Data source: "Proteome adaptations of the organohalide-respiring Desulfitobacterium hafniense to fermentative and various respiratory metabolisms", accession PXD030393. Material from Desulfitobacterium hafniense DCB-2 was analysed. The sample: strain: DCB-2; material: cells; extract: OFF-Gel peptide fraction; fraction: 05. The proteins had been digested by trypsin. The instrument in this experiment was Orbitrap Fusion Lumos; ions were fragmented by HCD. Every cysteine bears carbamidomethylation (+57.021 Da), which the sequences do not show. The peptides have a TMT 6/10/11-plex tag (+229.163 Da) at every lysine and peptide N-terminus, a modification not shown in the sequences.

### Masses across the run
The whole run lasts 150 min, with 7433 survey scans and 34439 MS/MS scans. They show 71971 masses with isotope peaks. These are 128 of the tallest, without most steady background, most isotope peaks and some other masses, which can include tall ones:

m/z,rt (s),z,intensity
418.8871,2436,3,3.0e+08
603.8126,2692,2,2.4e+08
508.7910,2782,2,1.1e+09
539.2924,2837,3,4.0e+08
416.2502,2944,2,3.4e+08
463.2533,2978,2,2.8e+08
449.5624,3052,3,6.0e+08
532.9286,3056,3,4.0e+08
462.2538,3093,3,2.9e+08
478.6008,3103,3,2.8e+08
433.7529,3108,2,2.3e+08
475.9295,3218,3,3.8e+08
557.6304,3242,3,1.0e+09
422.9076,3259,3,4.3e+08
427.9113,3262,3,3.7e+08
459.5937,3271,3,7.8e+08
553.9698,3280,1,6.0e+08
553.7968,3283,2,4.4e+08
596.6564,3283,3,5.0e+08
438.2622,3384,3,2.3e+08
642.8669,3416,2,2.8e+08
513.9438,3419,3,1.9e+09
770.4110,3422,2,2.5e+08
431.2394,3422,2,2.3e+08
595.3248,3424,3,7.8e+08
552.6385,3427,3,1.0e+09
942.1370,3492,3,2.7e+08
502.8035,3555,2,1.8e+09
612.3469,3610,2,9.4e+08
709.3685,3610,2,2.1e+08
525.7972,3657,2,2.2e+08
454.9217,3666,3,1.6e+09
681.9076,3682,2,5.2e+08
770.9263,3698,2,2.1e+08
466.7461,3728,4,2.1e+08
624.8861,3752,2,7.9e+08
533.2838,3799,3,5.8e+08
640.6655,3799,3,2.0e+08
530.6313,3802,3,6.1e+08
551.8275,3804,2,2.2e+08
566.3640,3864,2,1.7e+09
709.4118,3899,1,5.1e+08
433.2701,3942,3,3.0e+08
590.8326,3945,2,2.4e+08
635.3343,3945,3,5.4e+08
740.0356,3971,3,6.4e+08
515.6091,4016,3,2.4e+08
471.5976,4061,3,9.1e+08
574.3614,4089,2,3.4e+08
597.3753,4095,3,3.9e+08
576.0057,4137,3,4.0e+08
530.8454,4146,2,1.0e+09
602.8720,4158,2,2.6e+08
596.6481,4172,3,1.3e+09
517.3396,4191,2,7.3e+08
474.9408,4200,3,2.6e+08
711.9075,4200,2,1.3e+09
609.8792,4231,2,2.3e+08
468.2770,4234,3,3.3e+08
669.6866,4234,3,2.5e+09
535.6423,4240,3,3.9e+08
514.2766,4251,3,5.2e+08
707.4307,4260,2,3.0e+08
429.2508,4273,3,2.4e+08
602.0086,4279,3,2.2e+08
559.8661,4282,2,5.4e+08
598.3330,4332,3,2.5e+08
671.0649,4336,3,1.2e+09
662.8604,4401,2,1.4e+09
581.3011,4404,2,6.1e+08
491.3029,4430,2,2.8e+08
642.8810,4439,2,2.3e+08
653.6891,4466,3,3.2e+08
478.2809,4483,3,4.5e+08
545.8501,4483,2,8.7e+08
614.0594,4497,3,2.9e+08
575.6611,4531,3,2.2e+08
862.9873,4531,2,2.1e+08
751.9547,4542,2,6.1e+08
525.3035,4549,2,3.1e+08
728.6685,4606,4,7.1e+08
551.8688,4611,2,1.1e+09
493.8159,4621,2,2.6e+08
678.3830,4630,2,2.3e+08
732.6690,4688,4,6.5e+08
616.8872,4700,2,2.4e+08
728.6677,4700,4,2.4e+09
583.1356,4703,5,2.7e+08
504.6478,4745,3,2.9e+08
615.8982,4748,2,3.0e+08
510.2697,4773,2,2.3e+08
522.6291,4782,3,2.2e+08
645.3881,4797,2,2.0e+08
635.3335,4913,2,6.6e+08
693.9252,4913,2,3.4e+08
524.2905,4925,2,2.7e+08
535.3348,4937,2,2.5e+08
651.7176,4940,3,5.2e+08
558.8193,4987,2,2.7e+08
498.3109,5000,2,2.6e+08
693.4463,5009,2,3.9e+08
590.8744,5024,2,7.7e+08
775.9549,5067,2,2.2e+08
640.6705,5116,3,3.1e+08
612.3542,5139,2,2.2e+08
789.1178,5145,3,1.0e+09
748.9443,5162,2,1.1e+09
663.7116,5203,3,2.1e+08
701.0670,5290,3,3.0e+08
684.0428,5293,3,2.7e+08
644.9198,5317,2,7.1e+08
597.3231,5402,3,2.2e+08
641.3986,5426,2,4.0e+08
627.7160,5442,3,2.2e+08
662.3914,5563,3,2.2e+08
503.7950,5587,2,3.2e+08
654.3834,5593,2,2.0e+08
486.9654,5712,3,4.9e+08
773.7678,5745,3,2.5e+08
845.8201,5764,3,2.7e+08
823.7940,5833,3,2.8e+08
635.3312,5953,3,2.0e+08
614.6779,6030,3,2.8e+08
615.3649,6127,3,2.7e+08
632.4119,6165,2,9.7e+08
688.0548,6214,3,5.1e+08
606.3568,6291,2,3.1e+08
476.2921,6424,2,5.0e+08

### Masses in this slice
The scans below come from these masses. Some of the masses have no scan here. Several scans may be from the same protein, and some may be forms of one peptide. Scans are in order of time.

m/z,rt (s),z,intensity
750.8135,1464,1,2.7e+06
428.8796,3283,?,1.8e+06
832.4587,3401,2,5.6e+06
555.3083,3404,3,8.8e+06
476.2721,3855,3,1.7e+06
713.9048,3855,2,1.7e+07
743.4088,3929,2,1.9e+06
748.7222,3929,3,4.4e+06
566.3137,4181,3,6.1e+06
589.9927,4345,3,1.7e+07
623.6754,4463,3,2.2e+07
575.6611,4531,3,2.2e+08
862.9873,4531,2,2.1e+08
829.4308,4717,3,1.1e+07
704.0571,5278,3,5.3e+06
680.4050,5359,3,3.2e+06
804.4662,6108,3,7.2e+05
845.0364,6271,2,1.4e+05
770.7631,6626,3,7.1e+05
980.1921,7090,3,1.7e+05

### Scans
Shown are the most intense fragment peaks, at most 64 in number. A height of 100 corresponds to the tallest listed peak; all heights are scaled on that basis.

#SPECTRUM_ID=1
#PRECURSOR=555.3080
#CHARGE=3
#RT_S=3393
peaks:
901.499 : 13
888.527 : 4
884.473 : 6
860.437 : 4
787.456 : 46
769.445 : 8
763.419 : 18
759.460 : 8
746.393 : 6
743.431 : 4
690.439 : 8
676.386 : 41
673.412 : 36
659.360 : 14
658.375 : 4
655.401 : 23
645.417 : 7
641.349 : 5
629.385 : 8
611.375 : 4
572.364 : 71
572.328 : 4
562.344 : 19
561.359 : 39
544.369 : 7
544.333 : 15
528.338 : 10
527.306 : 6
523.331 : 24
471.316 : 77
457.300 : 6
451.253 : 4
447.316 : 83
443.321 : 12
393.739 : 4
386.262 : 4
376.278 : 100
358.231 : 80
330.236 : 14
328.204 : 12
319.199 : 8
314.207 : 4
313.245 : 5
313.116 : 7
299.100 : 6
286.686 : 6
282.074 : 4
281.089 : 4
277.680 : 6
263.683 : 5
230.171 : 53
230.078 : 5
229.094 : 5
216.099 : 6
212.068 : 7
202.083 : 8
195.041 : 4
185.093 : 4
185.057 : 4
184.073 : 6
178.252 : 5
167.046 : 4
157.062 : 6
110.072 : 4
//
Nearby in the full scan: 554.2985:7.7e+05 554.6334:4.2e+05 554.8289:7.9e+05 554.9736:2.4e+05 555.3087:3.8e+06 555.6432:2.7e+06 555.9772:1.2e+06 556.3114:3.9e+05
Peaks accounted for: y1 +K (376.278); y2 +A (447.316); y3 +N(deam) (562.344); y4 +N (676.386); y5 +S (763.419); b1 +Q (358.231); b2 +L (471.316); b3 +T (572.364); b4 +T (673.412); b5 +N (787.456); b6 +N (901.499); y3-H2O (544.333); y4-H2O (658.375); y4-NH3 (659.360); y5-NH3 (746.393); y6-NH3 (860.437); b4-H2O (655.401); b5-H2O (769.445); b6-NH3 (884.473); a1 (330.236); a2 (443.321); a3 (544.369); a4 (645.417); a5 (759.460); internal NS-H2O (184.073); internal NS (202.083); internal TN (216.099); internal NN (229.094); internal NN(deam) (230.078); whole tag (230.171)
Likeliest peptide: QLTTNNSNN(deam)AK
ID confidence: 55%
Runners-up: QLTTNNSN(deam)NAK 45%
The site of the modification is ambiguous.
From: Flagellin (Dhaf_4189, B8FTV4)

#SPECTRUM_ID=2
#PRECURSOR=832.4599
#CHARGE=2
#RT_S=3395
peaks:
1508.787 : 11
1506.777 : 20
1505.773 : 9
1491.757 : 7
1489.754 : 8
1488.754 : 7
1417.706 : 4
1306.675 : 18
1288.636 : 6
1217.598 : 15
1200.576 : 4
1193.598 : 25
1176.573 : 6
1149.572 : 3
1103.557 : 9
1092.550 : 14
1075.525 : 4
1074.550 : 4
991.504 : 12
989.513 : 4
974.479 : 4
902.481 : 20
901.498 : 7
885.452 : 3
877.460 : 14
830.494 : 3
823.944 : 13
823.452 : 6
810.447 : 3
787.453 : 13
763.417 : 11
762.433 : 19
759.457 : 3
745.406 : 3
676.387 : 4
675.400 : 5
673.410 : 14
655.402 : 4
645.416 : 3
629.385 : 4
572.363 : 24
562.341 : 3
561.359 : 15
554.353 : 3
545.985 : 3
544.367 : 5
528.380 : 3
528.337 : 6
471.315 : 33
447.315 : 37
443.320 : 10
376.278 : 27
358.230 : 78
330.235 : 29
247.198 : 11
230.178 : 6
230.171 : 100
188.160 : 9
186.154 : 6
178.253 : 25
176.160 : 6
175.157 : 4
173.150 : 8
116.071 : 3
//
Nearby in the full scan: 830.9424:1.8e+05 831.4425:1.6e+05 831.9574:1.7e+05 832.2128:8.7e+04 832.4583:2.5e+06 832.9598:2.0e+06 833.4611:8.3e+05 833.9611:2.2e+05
Peaks accounted for: y1 +K (376.278); y2 +A (447.315); y3 +N (561.359); y4 +N (675.400); y5 +S (762.433); y6 +N(deam) (877.460); y7 +N (991.504); y8 +T (1092.550); y9 +T (1193.598); y10 +L (1306.675); b1 +Q (358.230); b2 +L (471.315); b3 +T (572.363); b4 +T (673.410); b5 +N (787.453); b6 +N(deam) (902.481); b7 +S (989.513); b8 +N (1103.557); b9 +N (1217.598); b10 +A (1288.636); y5-NH3 (745.406); y7-NH3 (974.479); y8-H2O (1074.550); y8-NH3 (1075.525); y9-NH3 (1176.573); b3-H2O (554.353); b4-H2O (655.402); b6-NH3 (885.452); b9-NH3 (1200.576); a1 (330.235); a2 (443.320); a3 (544.367); a4 (645.416); a5 (759.457); precursor-H2O(2+) (823.452); precursor-NH3(2+) (823.944); whole tag (230.171)
Likeliest peptide: QLTTNN(deam)SNNAK
ID confidence: 98%
From: Flagellin (Dhaf_4189, B8FTV4)

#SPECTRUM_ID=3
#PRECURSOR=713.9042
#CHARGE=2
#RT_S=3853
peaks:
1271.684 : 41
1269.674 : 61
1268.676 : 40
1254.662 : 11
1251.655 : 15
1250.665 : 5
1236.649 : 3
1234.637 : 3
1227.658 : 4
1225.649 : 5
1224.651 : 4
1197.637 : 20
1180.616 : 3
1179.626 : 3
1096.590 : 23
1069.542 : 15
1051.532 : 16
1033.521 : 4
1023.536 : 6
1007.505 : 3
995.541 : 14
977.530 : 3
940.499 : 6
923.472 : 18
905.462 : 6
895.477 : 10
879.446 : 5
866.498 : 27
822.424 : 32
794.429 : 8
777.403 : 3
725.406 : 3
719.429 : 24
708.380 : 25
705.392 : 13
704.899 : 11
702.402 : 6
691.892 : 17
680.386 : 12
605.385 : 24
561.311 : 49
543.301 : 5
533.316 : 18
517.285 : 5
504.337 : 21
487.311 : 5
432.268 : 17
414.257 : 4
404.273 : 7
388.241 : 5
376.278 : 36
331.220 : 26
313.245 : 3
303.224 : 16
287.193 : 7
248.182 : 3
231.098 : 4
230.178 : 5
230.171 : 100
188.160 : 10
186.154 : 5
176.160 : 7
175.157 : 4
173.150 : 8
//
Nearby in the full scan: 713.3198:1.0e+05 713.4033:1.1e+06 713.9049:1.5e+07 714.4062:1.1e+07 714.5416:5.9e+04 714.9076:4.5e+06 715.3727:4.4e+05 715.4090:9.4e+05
Peaks accounted for: y1 +K (376.278); y2 +Q (504.337); y3 +T (605.385); y4 +N (719.429); y5 +F (866.498); y6 +E (995.541); y7 +T (1096.590); b1 +T (331.220); b2 +T (432.268); b3 +E (561.311); b4 +F (708.380); b5 +N (822.424); b6 +T (923.472); b7 +Q (1051.532); y2-NH3 (487.311); y4-NH3 (702.402); y6-H2O (977.530); b2-H2O (414.257); b3-H2O (543.301); b6-H2O (905.462); b7-H2O (1033.521); a1 (303.224); a2 (404.273); a3 (533.316); a4 (680.386); a5 (794.429); a6 (895.477); a7 (1023.536); precursor-H2O(2+) (704.899); precursor-NH3(2+) (705.392); internal TE (231.098); whole tag (230.171)
Likeliest peptide: TTEFNTQK
ID confidence: 99%
From: Flagellin (Dhaf_4189, B8FTV4)

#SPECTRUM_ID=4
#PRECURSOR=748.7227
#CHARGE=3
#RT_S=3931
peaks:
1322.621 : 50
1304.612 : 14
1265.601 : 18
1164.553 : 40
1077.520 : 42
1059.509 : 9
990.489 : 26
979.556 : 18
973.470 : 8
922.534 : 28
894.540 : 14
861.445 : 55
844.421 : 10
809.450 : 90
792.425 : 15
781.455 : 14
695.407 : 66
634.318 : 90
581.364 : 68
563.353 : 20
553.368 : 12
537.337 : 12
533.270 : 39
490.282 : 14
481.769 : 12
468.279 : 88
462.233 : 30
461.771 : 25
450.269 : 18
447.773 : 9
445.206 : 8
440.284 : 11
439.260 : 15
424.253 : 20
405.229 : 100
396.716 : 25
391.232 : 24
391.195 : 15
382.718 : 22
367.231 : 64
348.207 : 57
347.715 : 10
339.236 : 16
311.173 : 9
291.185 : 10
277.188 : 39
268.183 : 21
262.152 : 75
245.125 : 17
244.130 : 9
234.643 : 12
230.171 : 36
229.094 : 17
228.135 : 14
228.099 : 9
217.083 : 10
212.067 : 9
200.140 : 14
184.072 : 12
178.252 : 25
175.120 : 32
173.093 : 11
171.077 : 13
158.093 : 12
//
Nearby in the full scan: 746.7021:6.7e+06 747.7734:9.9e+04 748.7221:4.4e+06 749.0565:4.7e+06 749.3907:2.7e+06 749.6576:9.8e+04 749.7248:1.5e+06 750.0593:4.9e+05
Peaks accounted for: y1 +R (175.120); y2 +S (262.152); y3 +E (391.195); y4 +A (462.233); y5 +A (533.270); y6 +T (634.318); y8 +NL (861.445); y9 +E (990.489); y10 +S (1077.520); y11 +S (1164.553); y12 +T (1265.601); y13 +G (1322.621); b1 +H (367.231); b2 +T (468.279); b2(2+) (234.643); b3 +I (581.364); b3(2+) (291.185); b4 +N (695.407); b4(2+) (348.207); b5 +N (809.450); b5(2+) (405.229); b6 +L (922.534); b6(2+) (461.771); b7 +G (979.556); b7(2+) (490.282); y1-NH3 (158.093); y2-NH3 (245.125); y4-NH3 (445.206); y8-NH3 (844.421); y9-NH3 (973.470); y10-H2O (1059.509); y13-H2O (1304.612); b2-H2O (450.269); b3-H2O (563.353); b5-NH3 (792.425); b5-NH3(2+) (396.716); b7-NH3(2+) (481.769); a1 (339.236); a2 (440.284); a3 (553.368); a5 (781.455); a6 (894.540); internal TA (173.093); internal IN-CO (200.140); internal SE (217.083); internal IN (228.135); internal NN (229.094); internal TAA (244.130); whole tag (230.171)
Likeliest peptide: HTINNLGTSSENLTAAESR
ID confidence: 99%
From: Flagellin (Dhaf_4189, B8FTV4)

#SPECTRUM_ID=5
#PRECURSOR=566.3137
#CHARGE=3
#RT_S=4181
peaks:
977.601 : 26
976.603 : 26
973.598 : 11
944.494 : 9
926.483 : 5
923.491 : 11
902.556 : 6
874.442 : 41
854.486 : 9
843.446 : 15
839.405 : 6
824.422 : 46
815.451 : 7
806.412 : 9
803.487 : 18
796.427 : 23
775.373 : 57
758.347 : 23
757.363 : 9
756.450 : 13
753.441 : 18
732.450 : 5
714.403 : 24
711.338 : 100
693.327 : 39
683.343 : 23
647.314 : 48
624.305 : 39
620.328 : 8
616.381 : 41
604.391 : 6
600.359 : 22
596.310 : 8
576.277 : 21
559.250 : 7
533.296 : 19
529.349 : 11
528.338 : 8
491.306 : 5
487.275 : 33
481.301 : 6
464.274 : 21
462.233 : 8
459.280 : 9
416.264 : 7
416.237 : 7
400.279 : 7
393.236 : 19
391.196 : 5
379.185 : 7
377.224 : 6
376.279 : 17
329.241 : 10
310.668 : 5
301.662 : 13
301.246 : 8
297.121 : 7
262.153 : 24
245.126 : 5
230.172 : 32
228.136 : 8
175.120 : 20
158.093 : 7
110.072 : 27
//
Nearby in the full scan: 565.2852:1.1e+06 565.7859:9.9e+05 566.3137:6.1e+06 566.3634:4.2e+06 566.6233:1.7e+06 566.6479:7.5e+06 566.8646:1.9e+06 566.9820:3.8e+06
Peaks accounted for: y1 +R (175.120); y3 +LQ (416.264); y4 +I (529.349); y5 +S (616.381); y6 +H (753.441); y6(2+) (377.224); y7 +T (854.486); b2 +EG (416.237); b3 +A (487.275); b4 +L (600.359); b5 +N (714.403); b6 +E (843.446); b7 +T (944.494); y1-NH3 (158.093); b7-H2O (926.483); b9-NH3(2+) (576.277); a3 (459.280); a6 (815.451); imm H (110.072); whole tag (230.172)
Likeliest peptide: EGALNETHSILQR
ID confidence: 99%
From: Flagellin (Dhaf_4189, B8FTV4)

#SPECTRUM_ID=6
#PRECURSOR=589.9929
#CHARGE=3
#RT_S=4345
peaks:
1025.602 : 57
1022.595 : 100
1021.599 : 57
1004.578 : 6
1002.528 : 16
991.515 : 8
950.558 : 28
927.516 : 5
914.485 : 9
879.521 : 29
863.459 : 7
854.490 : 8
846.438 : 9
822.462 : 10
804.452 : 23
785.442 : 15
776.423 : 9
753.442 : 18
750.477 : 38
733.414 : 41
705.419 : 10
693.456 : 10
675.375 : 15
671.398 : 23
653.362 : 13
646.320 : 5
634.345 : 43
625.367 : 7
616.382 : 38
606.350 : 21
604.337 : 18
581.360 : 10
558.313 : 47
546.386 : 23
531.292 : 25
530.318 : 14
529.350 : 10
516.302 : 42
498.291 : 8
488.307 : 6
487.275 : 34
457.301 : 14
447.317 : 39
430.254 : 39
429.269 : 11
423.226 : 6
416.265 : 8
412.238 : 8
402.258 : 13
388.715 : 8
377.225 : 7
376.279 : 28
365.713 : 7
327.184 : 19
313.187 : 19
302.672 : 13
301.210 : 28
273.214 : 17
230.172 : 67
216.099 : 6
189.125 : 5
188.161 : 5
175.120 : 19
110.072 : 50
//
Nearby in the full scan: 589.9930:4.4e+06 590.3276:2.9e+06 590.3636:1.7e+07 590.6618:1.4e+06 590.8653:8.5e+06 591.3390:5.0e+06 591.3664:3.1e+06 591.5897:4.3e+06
Relative to scan 5, the neutral mass is about 71.04 Da heavier. Shared peaks include that scan's y1, y3, y4, y5, y6, y6(2+) and y7. Shifted by that mass: that scan's b2 to 487.275 (b3 here), b3 to 558.313 (b4 here), b4 to 671.398 (b5 here), b5 to 785.442 (b6 here), b6 to 914.485 (b7 here).
Peaks accounted for: y1 +R (175.120); y3 +LQ (416.265); y4 +I (529.350); y5 +S (616.382); y6 +H (753.442); y6(2+) (377.225); y7 +T (854.490); b1 +A (301.210); b2 +E (430.254); b3 +G (487.275); b4 +A (558.313); b5 +L (671.398); b6 +N (785.442); b7 +E (914.485); b2-H2O (412.238); a1 (273.214); a2 (402.258); a4 (530.318); imm H (110.072); whole tag (230.172)
Likeliest peptide: AEGALNETHSILQR
ID confidence: 99%
From: Flagellin (Dhaf_4189, B8FTV4)

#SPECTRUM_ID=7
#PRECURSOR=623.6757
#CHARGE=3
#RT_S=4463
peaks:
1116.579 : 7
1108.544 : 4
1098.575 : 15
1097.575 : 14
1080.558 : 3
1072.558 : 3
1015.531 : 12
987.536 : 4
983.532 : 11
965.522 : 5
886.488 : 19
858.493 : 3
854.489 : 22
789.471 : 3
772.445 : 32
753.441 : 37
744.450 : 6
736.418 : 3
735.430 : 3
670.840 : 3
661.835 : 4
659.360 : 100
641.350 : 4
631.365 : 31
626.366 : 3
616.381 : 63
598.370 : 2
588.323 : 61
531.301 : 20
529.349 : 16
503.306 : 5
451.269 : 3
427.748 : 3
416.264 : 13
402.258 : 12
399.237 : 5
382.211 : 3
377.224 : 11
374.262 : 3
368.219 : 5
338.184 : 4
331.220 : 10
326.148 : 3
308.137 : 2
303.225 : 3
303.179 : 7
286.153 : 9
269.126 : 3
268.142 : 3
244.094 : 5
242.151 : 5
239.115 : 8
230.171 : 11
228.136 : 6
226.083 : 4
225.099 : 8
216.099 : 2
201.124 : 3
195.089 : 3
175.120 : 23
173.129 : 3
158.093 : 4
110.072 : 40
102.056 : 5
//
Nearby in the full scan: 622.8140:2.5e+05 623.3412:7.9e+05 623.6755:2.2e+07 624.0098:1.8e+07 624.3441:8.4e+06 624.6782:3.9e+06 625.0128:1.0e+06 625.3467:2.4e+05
Compared with scan 6, the neutral mass is about 101.05 Da heavier. Recurring here: that scan's y1, y3, y4, y5, y6, y6(2+) and y7. Shifted by that mass: that scan's b1 to 402.258 (b2 here), b2 to 531.301 (b3 here), b3 to 588.323 (b4 here), b4 to 659.360 (b5 here), b5 to 772.445 (b6 here).
Peaks accounted for: y1 +R (175.120); y2 +Q (303.179); y3 +L (416.264); y4 +I (529.349); y5 +S (616.381); y6 +H (753.441); y6(2+) (377.224); y7 +T (854.489); y7(2+) (427.748); y8 +E (983.532); y9 +N (1097.575); y11(2+) +AL (641.350); b1 +T (331.220); b2 +A (402.258); b3 +E (531.301); b4 +G (588.323); b5 +A (659.360); b6 +L (772.445); b7 +N (886.488); b8 +E (1015.531); b9 +T (1116.579); b11(2+) +HS (670.840); y1-NH3 (158.093); y2-NH3 (286.153); y3-NH3 (399.237); y5-H2O (598.370); y6-H2O (735.430); y6-NH3 (736.418); y6-H2O(2+) (368.219); y8-H2O (965.522); y9-NH3 (1080.558); b9-H2O (1098.575); b11-H2O(2+) (661.835); a1 (303.225); a2 (374.262); a3 (503.306); a5 (631.365); a6 (744.450); a7 (858.493); a8 (987.536); internal SI-CO (173.129); internal SI (201.124); internal NE-CO (216.099); internal HS (225.099); internal NE-H2O (226.083); internal LN (228.136); internal TH (239.115); internal LQ (242.151); internal NE (244.094); internal THS-H2O (308.137); internal THS (326.148); internal HSI (338.184); internal HSIL (451.269); imm E (102.056); imm H (110.072); whole tag (230.171)
Likeliest peptide: TAEGALNETHSILQR
ID confidence: 99%
From: Flagellin (Dhaf_4189, B8FTV4)

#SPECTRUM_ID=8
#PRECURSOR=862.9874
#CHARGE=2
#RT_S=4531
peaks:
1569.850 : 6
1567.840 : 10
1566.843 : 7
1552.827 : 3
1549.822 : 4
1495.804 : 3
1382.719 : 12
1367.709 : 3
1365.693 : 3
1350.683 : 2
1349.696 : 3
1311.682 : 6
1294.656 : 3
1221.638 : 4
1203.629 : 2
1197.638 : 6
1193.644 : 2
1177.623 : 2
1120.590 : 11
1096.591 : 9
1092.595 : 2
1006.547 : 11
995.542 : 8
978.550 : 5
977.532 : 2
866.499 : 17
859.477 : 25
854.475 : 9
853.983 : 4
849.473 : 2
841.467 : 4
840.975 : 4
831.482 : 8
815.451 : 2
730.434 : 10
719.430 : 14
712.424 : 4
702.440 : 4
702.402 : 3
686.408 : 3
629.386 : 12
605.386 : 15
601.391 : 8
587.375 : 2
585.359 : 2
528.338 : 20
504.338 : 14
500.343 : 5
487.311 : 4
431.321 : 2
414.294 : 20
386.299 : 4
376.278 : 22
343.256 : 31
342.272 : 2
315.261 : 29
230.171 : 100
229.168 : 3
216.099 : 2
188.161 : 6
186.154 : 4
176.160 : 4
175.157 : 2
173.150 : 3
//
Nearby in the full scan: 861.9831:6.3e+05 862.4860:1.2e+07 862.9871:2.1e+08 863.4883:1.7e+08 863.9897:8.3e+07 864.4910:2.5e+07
Against scan 3, this peptide measures about 298.17 Da heavier. The peaks in common include scan 3's y1, y2, y3, y4, y5, y6 and y7. Shifted by that mass: that scan's b1 to 629.386 (b4 here), b2 to 730.434 (b5 here), b3 to 859.477 (b6 here), b4 to 1006.547 (b7 here), b5 to 1120.590 (b8 here).
Peaks accounted for: y1 +K (376.278); y2 +Q (504.338); y3 +T (605.386); y4 +N (719.430); y5 +F (866.499); y6 +E (995.542); y7 +T (1096.591); y8 +T (1197.638); y9 +N (1311.682); y10 +A (1382.719); b1 +I (343.256); b2 +A (414.294); b3 +N (528.338); b4 +T (629.386); b5 +T (730.434); b6 +E (859.477); b7 +F (1006.547); b8 +N (1120.590); b9 +T (1221.638); b10 +Q (1349.696); y2-NH3 (487.311); y3-H2O (587.375); y4-NH3 (702.402); y5-NH3 (849.473); y6-H2O (977.532); y9-NH3 (1294.656); y10-NH3 (1365.693); b5-H2O (712.424); b6-H2O (841.467); b9-H2O (1203.629); a1 (315.261); a2 (386.299); a3 (500.343); a4 (601.391); a5 (702.440); a6 (831.482); a7 (978.550); a8 (1092.595); a9 (1193.644); precursor-H2O(2+) (853.983); precursor-NH3(2+) (854.475); internal NT (216.099); whole tag (230.171)
Likeliest peptide: IANTTEFNTQK
ID confidence: 99%
From: Flagellin (Dhaf_4189, B8FTV4)

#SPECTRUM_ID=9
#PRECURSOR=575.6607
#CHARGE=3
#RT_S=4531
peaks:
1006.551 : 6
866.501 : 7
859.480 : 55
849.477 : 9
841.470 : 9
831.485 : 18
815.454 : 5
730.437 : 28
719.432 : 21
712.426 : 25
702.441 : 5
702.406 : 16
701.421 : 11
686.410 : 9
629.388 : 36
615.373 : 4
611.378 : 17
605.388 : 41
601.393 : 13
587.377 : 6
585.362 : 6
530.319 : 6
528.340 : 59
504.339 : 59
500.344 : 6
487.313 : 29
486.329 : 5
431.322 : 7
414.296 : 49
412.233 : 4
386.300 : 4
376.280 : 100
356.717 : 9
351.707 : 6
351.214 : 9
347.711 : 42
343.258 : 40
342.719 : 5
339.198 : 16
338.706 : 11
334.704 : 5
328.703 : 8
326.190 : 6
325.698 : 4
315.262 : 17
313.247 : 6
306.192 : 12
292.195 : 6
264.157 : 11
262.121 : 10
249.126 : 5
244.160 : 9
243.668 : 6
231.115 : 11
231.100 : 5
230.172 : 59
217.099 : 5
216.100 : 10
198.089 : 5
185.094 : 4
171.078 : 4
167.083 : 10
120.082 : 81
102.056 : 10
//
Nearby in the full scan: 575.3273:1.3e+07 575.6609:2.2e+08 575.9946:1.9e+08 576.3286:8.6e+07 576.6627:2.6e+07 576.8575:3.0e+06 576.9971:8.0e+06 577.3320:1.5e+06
Same neutral mass as scan 8, in a different charge state and at about the same time. Shared peaks include that scan's b5, b6, b7, y1, y2, y3, y4 and y5.
Peaks accounted for: y1 +K (376.280); y2 +Q (504.339); y3 +T (605.388); y4 +N (719.432); y5 +F (866.501); b1 +I (343.258); b2 +A (414.296); b3 +N (528.340); b4 +T (629.388); b5 +T (730.437); b6 +E (859.480); b7 +F (1006.551); y2-H2O (486.329); y2-NH3 (487.313); y2-NH3(2+) (244.160); y3-H2O (587.377); y4-H2O (701.421); y4-NH3 (702.406); y4-H2O(2+) (351.214); y4-NH3(2+) (351.707); y5-NH3 (849.477); b4-H2O (611.378); b5-H2O (712.426); b6-H2O (841.470); a1 (315.262); a2 (386.300); a3 (500.344); a4 (601.393); a5 (702.441); a6 (831.485); internal NT-H2O (198.089); internal NT (216.100); internal TE (231.100); internal FN (262.121); imm E (102.056); imm F (120.082); whole tag (230.172)
Likeliest peptide: IANTTEFNTQK
ID confidence: 99%
From: Flagellin (Dhaf_4189, B8FTV4)

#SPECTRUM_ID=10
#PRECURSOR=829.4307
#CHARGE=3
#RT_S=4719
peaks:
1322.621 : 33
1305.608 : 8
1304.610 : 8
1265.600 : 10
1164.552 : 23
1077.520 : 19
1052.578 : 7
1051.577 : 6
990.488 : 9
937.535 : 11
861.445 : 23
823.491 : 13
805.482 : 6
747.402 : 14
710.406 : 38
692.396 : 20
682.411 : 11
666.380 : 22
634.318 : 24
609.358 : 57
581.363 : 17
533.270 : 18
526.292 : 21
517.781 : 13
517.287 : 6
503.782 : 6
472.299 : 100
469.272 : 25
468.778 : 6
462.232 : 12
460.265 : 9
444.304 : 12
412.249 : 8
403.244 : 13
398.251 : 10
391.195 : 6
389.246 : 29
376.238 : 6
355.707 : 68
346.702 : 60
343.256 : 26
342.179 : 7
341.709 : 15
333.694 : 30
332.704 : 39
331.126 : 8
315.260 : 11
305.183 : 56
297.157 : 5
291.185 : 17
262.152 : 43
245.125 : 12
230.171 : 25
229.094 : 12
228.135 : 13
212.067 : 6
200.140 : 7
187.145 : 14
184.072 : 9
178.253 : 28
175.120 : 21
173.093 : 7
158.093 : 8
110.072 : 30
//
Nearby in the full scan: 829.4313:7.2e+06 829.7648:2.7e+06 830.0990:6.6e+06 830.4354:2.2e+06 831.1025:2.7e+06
Relative to scan 4, this peptide measures about 242.12 Da heavier. Recurring here: that scan's y5, y6, y8, y9, y10, y11, y12 and y13. Moved by the same mass, divided by the ion's charge: scan 4's b1 to 609.358 (b3 here), b2 to 710.406 (b4 here), b2(2+) to 355.707 (b4(2+) here), b3 to 823.491 (b5 here), b3(2+) to 412.249 (b5(2+) here).
Peaks accounted for: y1 +R (175.120); y2 +S (262.152); y3 +E (391.195); y4 +A (462.232); y5 +A (533.270); y6 +T (634.318); y7 +L (747.402); y8 +N (861.445); y9 +E (990.488); y10 +S (1077.520); y11 +S (1164.552); y12 +T (1265.600); y13 +G (1322.621); b1 +L (343.256); b2 +E (472.299); b3 +H (609.358); b3(2+) (305.183); b4 +T (710.406); b4(2+) (355.707); b5 +I (823.491); b5(2+) (412.249); b6 +N (937.535); b6(2+) (469.272); b7 +N (1051.577); b7(2+) (526.292); y1-NH3 (158.093); y2-NH3 (245.125); y13-H2O (1304.610); y13-NH3 (1305.608); b4-H2O (692.396); b4-H2O(2+) (346.702); b5-H2O (805.482); b5-H2O(2+) (403.244); b6-H2O(2+) (460.265); b7-H2O(2+) (517.287); b7-NH3(2+) (517.781); a1 (315.260); a2 (444.304); a3 (581.363); a4 (682.411); internal TA (173.093); internal IN-CO (200.140); internal IN (228.135); internal NN (229.094); internal SEN (331.126); internal INN (342.179); imm H (110.072); whole tag (230.171); b7 iso1 (1052.578)
Likeliest peptide: LEHTINNLGTSSENLTAAESR
ID confidence: 99%
From: Flagellin (Dhaf_4189, B8FTV4)

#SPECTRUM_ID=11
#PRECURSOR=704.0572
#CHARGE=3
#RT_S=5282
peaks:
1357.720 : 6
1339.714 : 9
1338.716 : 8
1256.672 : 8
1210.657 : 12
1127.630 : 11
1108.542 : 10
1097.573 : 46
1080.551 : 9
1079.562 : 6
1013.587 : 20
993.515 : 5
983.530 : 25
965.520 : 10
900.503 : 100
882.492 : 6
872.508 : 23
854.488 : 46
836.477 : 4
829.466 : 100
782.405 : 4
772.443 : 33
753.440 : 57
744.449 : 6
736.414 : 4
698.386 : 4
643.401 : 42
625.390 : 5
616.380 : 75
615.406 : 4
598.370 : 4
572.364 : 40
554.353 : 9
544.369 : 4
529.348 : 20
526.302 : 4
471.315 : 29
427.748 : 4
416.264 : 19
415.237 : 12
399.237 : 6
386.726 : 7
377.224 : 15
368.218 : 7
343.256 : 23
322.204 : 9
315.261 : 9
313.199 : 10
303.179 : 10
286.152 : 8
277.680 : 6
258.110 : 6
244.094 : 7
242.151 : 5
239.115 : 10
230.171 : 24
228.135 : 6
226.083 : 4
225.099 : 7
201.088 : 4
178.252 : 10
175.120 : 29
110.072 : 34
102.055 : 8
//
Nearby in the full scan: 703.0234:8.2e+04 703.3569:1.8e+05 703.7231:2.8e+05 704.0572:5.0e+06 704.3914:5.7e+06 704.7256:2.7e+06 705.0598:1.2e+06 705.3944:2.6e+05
Compared with scan 7, the neutral mass is about 241.14 Da heavier. Shared peaks include scan 7's y4, y5, y6, y6(2+), y7, y7(2+), y8 and y9. Moved by the same mass: that scan's b1 to 572.364 (b3 here), b2 to 643.401 (b4 here), b3 to 772.443 (b5 here), b4 to 829.466 (b6 here), b5 to 900.503 (b7 here).
Peaks accounted for: y1 +R (175.120); y2 +Q (303.179); y3 +L (416.264); y4 +I (529.348); y5 +S (616.380); y6 +H (753.440); y6(2+) (377.224); y7 +T (854.488); y7(2+) (427.748); y8 +E (983.530); y9 +N (1097.573); y10 +L (1210.657); y12 +GA (1338.716); b1 +I (343.256); b2 +Q (471.315); b3 +T (572.364); b4 +A (643.401); b5 +E (772.443); b6 +G (829.466); b7 +A (900.503); b8 +L (1013.587); b9 +N (1127.630); b10 +E (1256.672); b11 +T (1357.720); y2-NH3 (286.152); y3-NH3 (399.237); y5-H2O (598.370); y6-NH3 (736.414); y6-H2O(2+) (368.218); y7-H2O (836.477); y8-H2O (965.520); y9-H2O (1079.562); y9-NH3 (1080.551); b3-H2O (554.353); b4-H2O (625.390); b7-H2O (882.492); b11-H2O (1339.714); b13-H2O(2+) (782.405); a1 (315.261); a3 (544.369); a4 (615.406); a5 (744.449); a7 (872.508); precursor-NH3(3+) (698.386); internal AE (201.088); internal HS (225.099); internal NE-H2O (226.083); internal LN (228.135); internal TH (239.115); internal LQ (242.151); internal NE (244.094); internal AEG (258.110); imm E (102.055); imm H (110.072); whole tag (230.171)
Likeliest peptide: IQTAEGALNETHSILQR
ID confidence: 99%
From: Flagellin (Dhaf_4189, B8FTV4)

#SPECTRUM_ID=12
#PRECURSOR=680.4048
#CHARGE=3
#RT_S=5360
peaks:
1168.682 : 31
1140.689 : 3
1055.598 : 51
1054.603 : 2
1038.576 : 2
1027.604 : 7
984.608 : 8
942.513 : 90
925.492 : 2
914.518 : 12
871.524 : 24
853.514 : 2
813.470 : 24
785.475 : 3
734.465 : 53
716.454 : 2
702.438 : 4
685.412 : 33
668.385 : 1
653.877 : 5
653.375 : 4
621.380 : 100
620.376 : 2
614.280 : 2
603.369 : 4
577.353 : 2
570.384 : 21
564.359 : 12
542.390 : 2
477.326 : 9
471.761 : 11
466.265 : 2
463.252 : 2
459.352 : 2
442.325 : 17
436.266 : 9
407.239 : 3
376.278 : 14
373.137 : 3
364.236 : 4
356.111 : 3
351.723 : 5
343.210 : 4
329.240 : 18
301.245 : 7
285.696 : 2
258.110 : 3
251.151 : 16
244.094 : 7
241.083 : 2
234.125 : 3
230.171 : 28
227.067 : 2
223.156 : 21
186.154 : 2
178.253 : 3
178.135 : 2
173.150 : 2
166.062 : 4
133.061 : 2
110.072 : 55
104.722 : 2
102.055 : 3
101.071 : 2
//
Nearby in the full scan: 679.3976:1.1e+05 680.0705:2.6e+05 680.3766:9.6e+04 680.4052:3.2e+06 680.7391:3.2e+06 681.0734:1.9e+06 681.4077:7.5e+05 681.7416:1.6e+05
Peaks accounted for: y1 +K (376.278); y2 +T (477.326); y3 +S (564.359); y4 +G (621.380); y5 +I (734.465); y6 +H (871.524); y6(2+) (436.266); y7 +I (984.608); b1 +V (329.240); b2 +L (442.325); b3 +Q (570.384); b4 +D (685.412); b5 +Q (813.470); b6 +E (942.513); b7 +I (1055.598); b8 +I (1168.682); b9(2+) +H (653.375); y4-H2O (603.369); y5-H2O (716.454); y6-H2O (853.514); b4-NH3 (668.385); b6-NH3 (925.492); b7-NH3 (1038.576); a1 (301.245); a3 (542.390); a5 (785.475); a6 (914.518); a7 (1027.604); a8 (1140.689); internal IH-CO (223.156); internal QD (244.094); internal IH (251.151); internal QE (258.110); internal IIH (364.236); internal DQE (373.137); imm Q (101.071); imm E (102.055); imm H (110.072); whole tag (230.171); b9(2+) iso1 (653.877)
Likeliest peptide: VLQDQEIIHIGSTK
ID confidence: 99%
From: HTH-type transcriptional regulatory protein TyrR (Dhaf_0365, B8G1Q9)

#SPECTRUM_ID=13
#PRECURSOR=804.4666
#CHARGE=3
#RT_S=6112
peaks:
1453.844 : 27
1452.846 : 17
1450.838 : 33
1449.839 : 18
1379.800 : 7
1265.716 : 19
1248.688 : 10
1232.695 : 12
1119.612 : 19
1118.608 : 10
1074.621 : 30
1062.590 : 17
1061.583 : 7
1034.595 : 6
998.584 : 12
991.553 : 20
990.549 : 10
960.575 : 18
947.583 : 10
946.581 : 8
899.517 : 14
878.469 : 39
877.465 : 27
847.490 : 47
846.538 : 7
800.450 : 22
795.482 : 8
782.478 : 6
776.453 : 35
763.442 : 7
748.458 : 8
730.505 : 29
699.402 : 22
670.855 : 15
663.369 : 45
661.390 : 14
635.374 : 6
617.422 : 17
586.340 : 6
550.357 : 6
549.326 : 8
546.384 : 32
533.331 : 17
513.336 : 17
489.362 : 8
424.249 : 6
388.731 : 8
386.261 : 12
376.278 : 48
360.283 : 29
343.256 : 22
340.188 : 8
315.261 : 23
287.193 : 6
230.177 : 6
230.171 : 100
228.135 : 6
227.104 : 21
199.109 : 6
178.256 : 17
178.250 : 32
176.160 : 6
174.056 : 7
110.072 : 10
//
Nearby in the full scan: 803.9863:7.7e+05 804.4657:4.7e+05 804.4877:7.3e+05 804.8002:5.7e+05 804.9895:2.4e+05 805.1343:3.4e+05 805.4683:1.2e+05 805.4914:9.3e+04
Peaks accounted for: y1 +K (376.278); y2 +H (513.336); y4 +GE (699.402); y5 +T (800.450); y6 +V (899.517); y7 +V (998.584); b1 +G (287.193); b2 +V (386.261); b3 +Y (549.326); b4 +N (663.369); b5 +L (776.453); b6 +A (847.490); b7 +L (960.575); b8 +N (1074.621); a4 (635.374); a5 (748.458); internal PEI (340.188); imm H (110.072); whole tag (230.171)
Likeliest peptide: GVYNLALNPEIVVTGEHK
ID confidence: 99%
From: HTH-type transcriptional regulatory protein TyrR (Dhaf_0365, B8G1Q9)

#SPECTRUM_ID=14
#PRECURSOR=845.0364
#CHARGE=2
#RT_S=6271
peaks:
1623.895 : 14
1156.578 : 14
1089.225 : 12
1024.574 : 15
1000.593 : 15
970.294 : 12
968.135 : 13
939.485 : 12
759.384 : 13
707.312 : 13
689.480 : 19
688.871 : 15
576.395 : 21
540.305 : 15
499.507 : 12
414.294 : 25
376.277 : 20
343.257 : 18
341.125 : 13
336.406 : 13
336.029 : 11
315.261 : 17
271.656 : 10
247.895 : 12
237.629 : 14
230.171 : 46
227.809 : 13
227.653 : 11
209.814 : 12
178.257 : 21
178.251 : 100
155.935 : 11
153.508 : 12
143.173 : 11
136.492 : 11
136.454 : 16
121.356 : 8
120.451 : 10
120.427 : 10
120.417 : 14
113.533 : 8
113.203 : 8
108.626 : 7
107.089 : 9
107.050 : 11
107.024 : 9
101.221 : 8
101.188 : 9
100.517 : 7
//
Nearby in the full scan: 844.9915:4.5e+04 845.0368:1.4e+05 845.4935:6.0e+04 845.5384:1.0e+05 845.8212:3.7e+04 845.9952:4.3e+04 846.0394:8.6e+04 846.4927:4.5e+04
Peaks accounted for: y1 +K (376.277); y3 +SI (576.395); y4 +I (689.480); b1 +L (343.257); b2 +A (414.294); b8 (1000.593); a1 (315.261); whole tag (230.171)
Likeliest peptide: LAVGESITISIK
ID confidence: 90%
From: Flagellin (Dhaf_4189, B8FTV4)

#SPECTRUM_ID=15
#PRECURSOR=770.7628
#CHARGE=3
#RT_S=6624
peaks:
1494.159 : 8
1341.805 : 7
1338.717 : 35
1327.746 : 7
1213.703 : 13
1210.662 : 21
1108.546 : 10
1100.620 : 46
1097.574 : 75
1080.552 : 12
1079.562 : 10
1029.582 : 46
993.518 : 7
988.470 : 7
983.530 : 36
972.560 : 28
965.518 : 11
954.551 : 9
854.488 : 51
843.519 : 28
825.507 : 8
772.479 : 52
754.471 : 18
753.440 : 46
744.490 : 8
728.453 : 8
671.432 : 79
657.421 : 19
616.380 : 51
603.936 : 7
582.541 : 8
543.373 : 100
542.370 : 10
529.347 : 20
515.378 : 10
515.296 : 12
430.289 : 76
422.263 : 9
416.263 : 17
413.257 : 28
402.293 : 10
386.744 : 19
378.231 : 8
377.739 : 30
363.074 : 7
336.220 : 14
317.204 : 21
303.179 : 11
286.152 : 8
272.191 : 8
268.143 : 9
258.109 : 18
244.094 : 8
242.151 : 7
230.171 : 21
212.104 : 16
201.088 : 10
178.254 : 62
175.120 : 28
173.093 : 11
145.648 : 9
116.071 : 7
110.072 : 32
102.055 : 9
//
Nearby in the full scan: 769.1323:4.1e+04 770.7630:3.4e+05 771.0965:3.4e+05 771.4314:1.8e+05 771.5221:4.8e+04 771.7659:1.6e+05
Relative to scan 11, this peptide measures about 200.12 Da heavier. The peaks in common include scan 11's y4, y5, y6, y7, y8, y9, y10 and y12. Moved by the same mass: that scan's b1 to 543.373 (b3 here), b2 to 671.432 (b4 here), b3 to 772.479 (b5 here), b4 to 843.519 (b6 here), b5 to 972.560 (b7 here).
Peaks accounted for: y1 +R (175.120); y2 +Q (303.179); y3 +L (416.263); y4 +I (529.347); y5 +S (616.380); y6 +H (753.440); y7 +T (854.488); y8 +E (983.530); y9 +N (1097.574); y10 +L (1210.662); y12 +GA (1338.717); b1 +S (317.204); b2 +L (430.289); b3 +I (543.373); b4 +Q (671.432); b5 +T (772.479); b6 +A (843.519); b7 +E (972.560); b8 +G (1029.582); b9 +A (1100.620); b10 +L (1213.703); b11 +N (1327.746); y2-NH3 (286.152); y8-H2O (965.518); y9-H2O (1079.562); y9-NH3 (1080.552); b5-H2O (754.471); b6-H2O (825.507); b7-H2O (954.551); a2 (402.293); a3 (515.378); a5 (744.490); internal TA (173.093); internal AE (201.088); internal IQ (242.151); internal NE (244.094); internal AEG (258.109); imm E (102.055); imm H (110.072); whole tag (230.171)
Likeliest peptide: SLIQTAEGALNETHSILQR
ID confidence: 99%
From: Flagellin (Dhaf_4189, B8FTV4)

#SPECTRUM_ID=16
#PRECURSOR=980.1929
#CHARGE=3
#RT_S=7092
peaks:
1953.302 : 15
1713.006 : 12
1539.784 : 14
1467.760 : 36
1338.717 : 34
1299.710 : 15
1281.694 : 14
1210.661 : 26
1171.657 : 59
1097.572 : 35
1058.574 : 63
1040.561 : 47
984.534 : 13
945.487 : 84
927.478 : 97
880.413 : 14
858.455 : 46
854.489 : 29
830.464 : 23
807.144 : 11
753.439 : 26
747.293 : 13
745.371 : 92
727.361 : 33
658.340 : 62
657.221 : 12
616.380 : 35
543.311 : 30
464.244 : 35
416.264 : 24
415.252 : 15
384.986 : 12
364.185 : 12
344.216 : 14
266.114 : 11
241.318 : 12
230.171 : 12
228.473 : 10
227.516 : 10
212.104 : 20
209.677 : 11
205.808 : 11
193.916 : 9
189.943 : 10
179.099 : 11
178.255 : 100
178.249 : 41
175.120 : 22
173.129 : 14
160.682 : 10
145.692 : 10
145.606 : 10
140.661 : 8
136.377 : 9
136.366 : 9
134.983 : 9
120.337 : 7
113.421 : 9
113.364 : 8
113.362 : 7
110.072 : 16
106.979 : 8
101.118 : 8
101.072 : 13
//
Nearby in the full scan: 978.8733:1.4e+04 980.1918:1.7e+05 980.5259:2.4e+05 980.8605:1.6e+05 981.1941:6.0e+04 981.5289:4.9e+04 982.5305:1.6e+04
Against scan 15, this peptide measures about 628.29 Da heavier. Shared peaks include scan 15's y1, y3, y5, y6, y7, y9, y10 and y12. Moved by the same mass: that scan's b1 to 945.487 (b7 here), b2 to 1058.574 (b8 here), b3 to 1171.657 (b9 here), b4 to 1299.710 (b10 here).
Peaks accounted for: y1 +R (175.120); y3 +LQ (416.264); y5 +SI (616.380); y6 +H (753.439); y7 +T (854.489); y9 +NE (1097.572); y10 +L (1210.661); y11 +A (1281.694); y12 +G (1338.717); y13 +E (1467.760); b1 +N (344.216); b2 +A (415.252); b3 +Q (543.311); b4 +D (658.340); b5 +S (745.371); b6 +I (858.455); b7 +S (945.487); b8 +L (1058.574); b9 +I (1171.657); b10 +Q (1299.710); b5-H2O (727.361); b7-H2O (927.478); b8-H2O (1040.561); a6 (830.464); imm Q (101.072); imm H (110.072); whole tag (230.171)
Likeliest peptide: NAQDSISLIQTAEGALNETHSILQR
ID confidence: 99%
From: Flagellin (Dhaf_4189, B8FTV4)

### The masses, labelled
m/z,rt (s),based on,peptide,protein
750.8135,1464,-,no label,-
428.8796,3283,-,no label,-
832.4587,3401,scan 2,QLTTNN(deam)SNNAK,Flagellin (B8FTV4)
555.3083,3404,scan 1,QLTTNNSNN(deam)AK (site uncertain),Flagellin (B8FTV4)
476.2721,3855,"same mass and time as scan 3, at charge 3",TTEFNTQK,Flagellin (B8FTV4)
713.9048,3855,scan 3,TTEFNTQK,Flagellin (B8FTV4)
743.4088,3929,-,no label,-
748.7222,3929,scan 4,HTINNLGTSSENLTAAESR,Flagellin (B8FTV4)
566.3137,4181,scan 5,EGALNETHSILQR,Flagellin (B8FTV4)
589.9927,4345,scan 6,AEGALNETHSILQR,Flagellin (B8FTV4)
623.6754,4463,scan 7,TAEGALNETHSILQR,Flagellin (B8FTV4)
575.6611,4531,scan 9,IANTTEFNTQK,Flagellin (B8FTV4)
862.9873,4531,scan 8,IANTTEFNTQK,Flagellin (B8FTV4)
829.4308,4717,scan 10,LEHTINNLGTSSENLTAAESR,Flagellin (B8FTV4)
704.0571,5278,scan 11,IQTAEGALNETHSILQR,Flagellin (B8FTV4)
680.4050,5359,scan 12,VLQDQEIIHIGSTK,HTH-type transcriptional regulatory protein TyrR (B8G1Q9)
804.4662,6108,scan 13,GVYNLALNPEIVVTGEHK,HTH-type transcriptional regulatory protein TyrR (B8G1Q9)
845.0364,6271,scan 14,LAVGESITISIK,Flagellin (B8FTV4)
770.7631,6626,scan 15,SLIQTAEGALNETHSILQR,Flagellin (B8FTV4)
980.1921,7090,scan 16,NAQDSISLIQTAEGALNETHSILQR,Flagellin (B8FTV4)

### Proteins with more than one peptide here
- Scans 1, 2, 3, 4, 5, 6, 7, 8, 9, 10, 11, 14, 15 and 16: 12 peptides of Flagellin (Dhaf_4189, B8FTV4). These scans cover residues 15-25, 65-89, 124-134, 229-240 and 323-343 of its 385 residues.
- Scans 12 and 13: 2 peptides of HTH-type transcriptional regulatory protein TyrR (Dhaf_0365, B8G1Q9). These scans cover residues 65-82 and 270-283 of its 464 residues.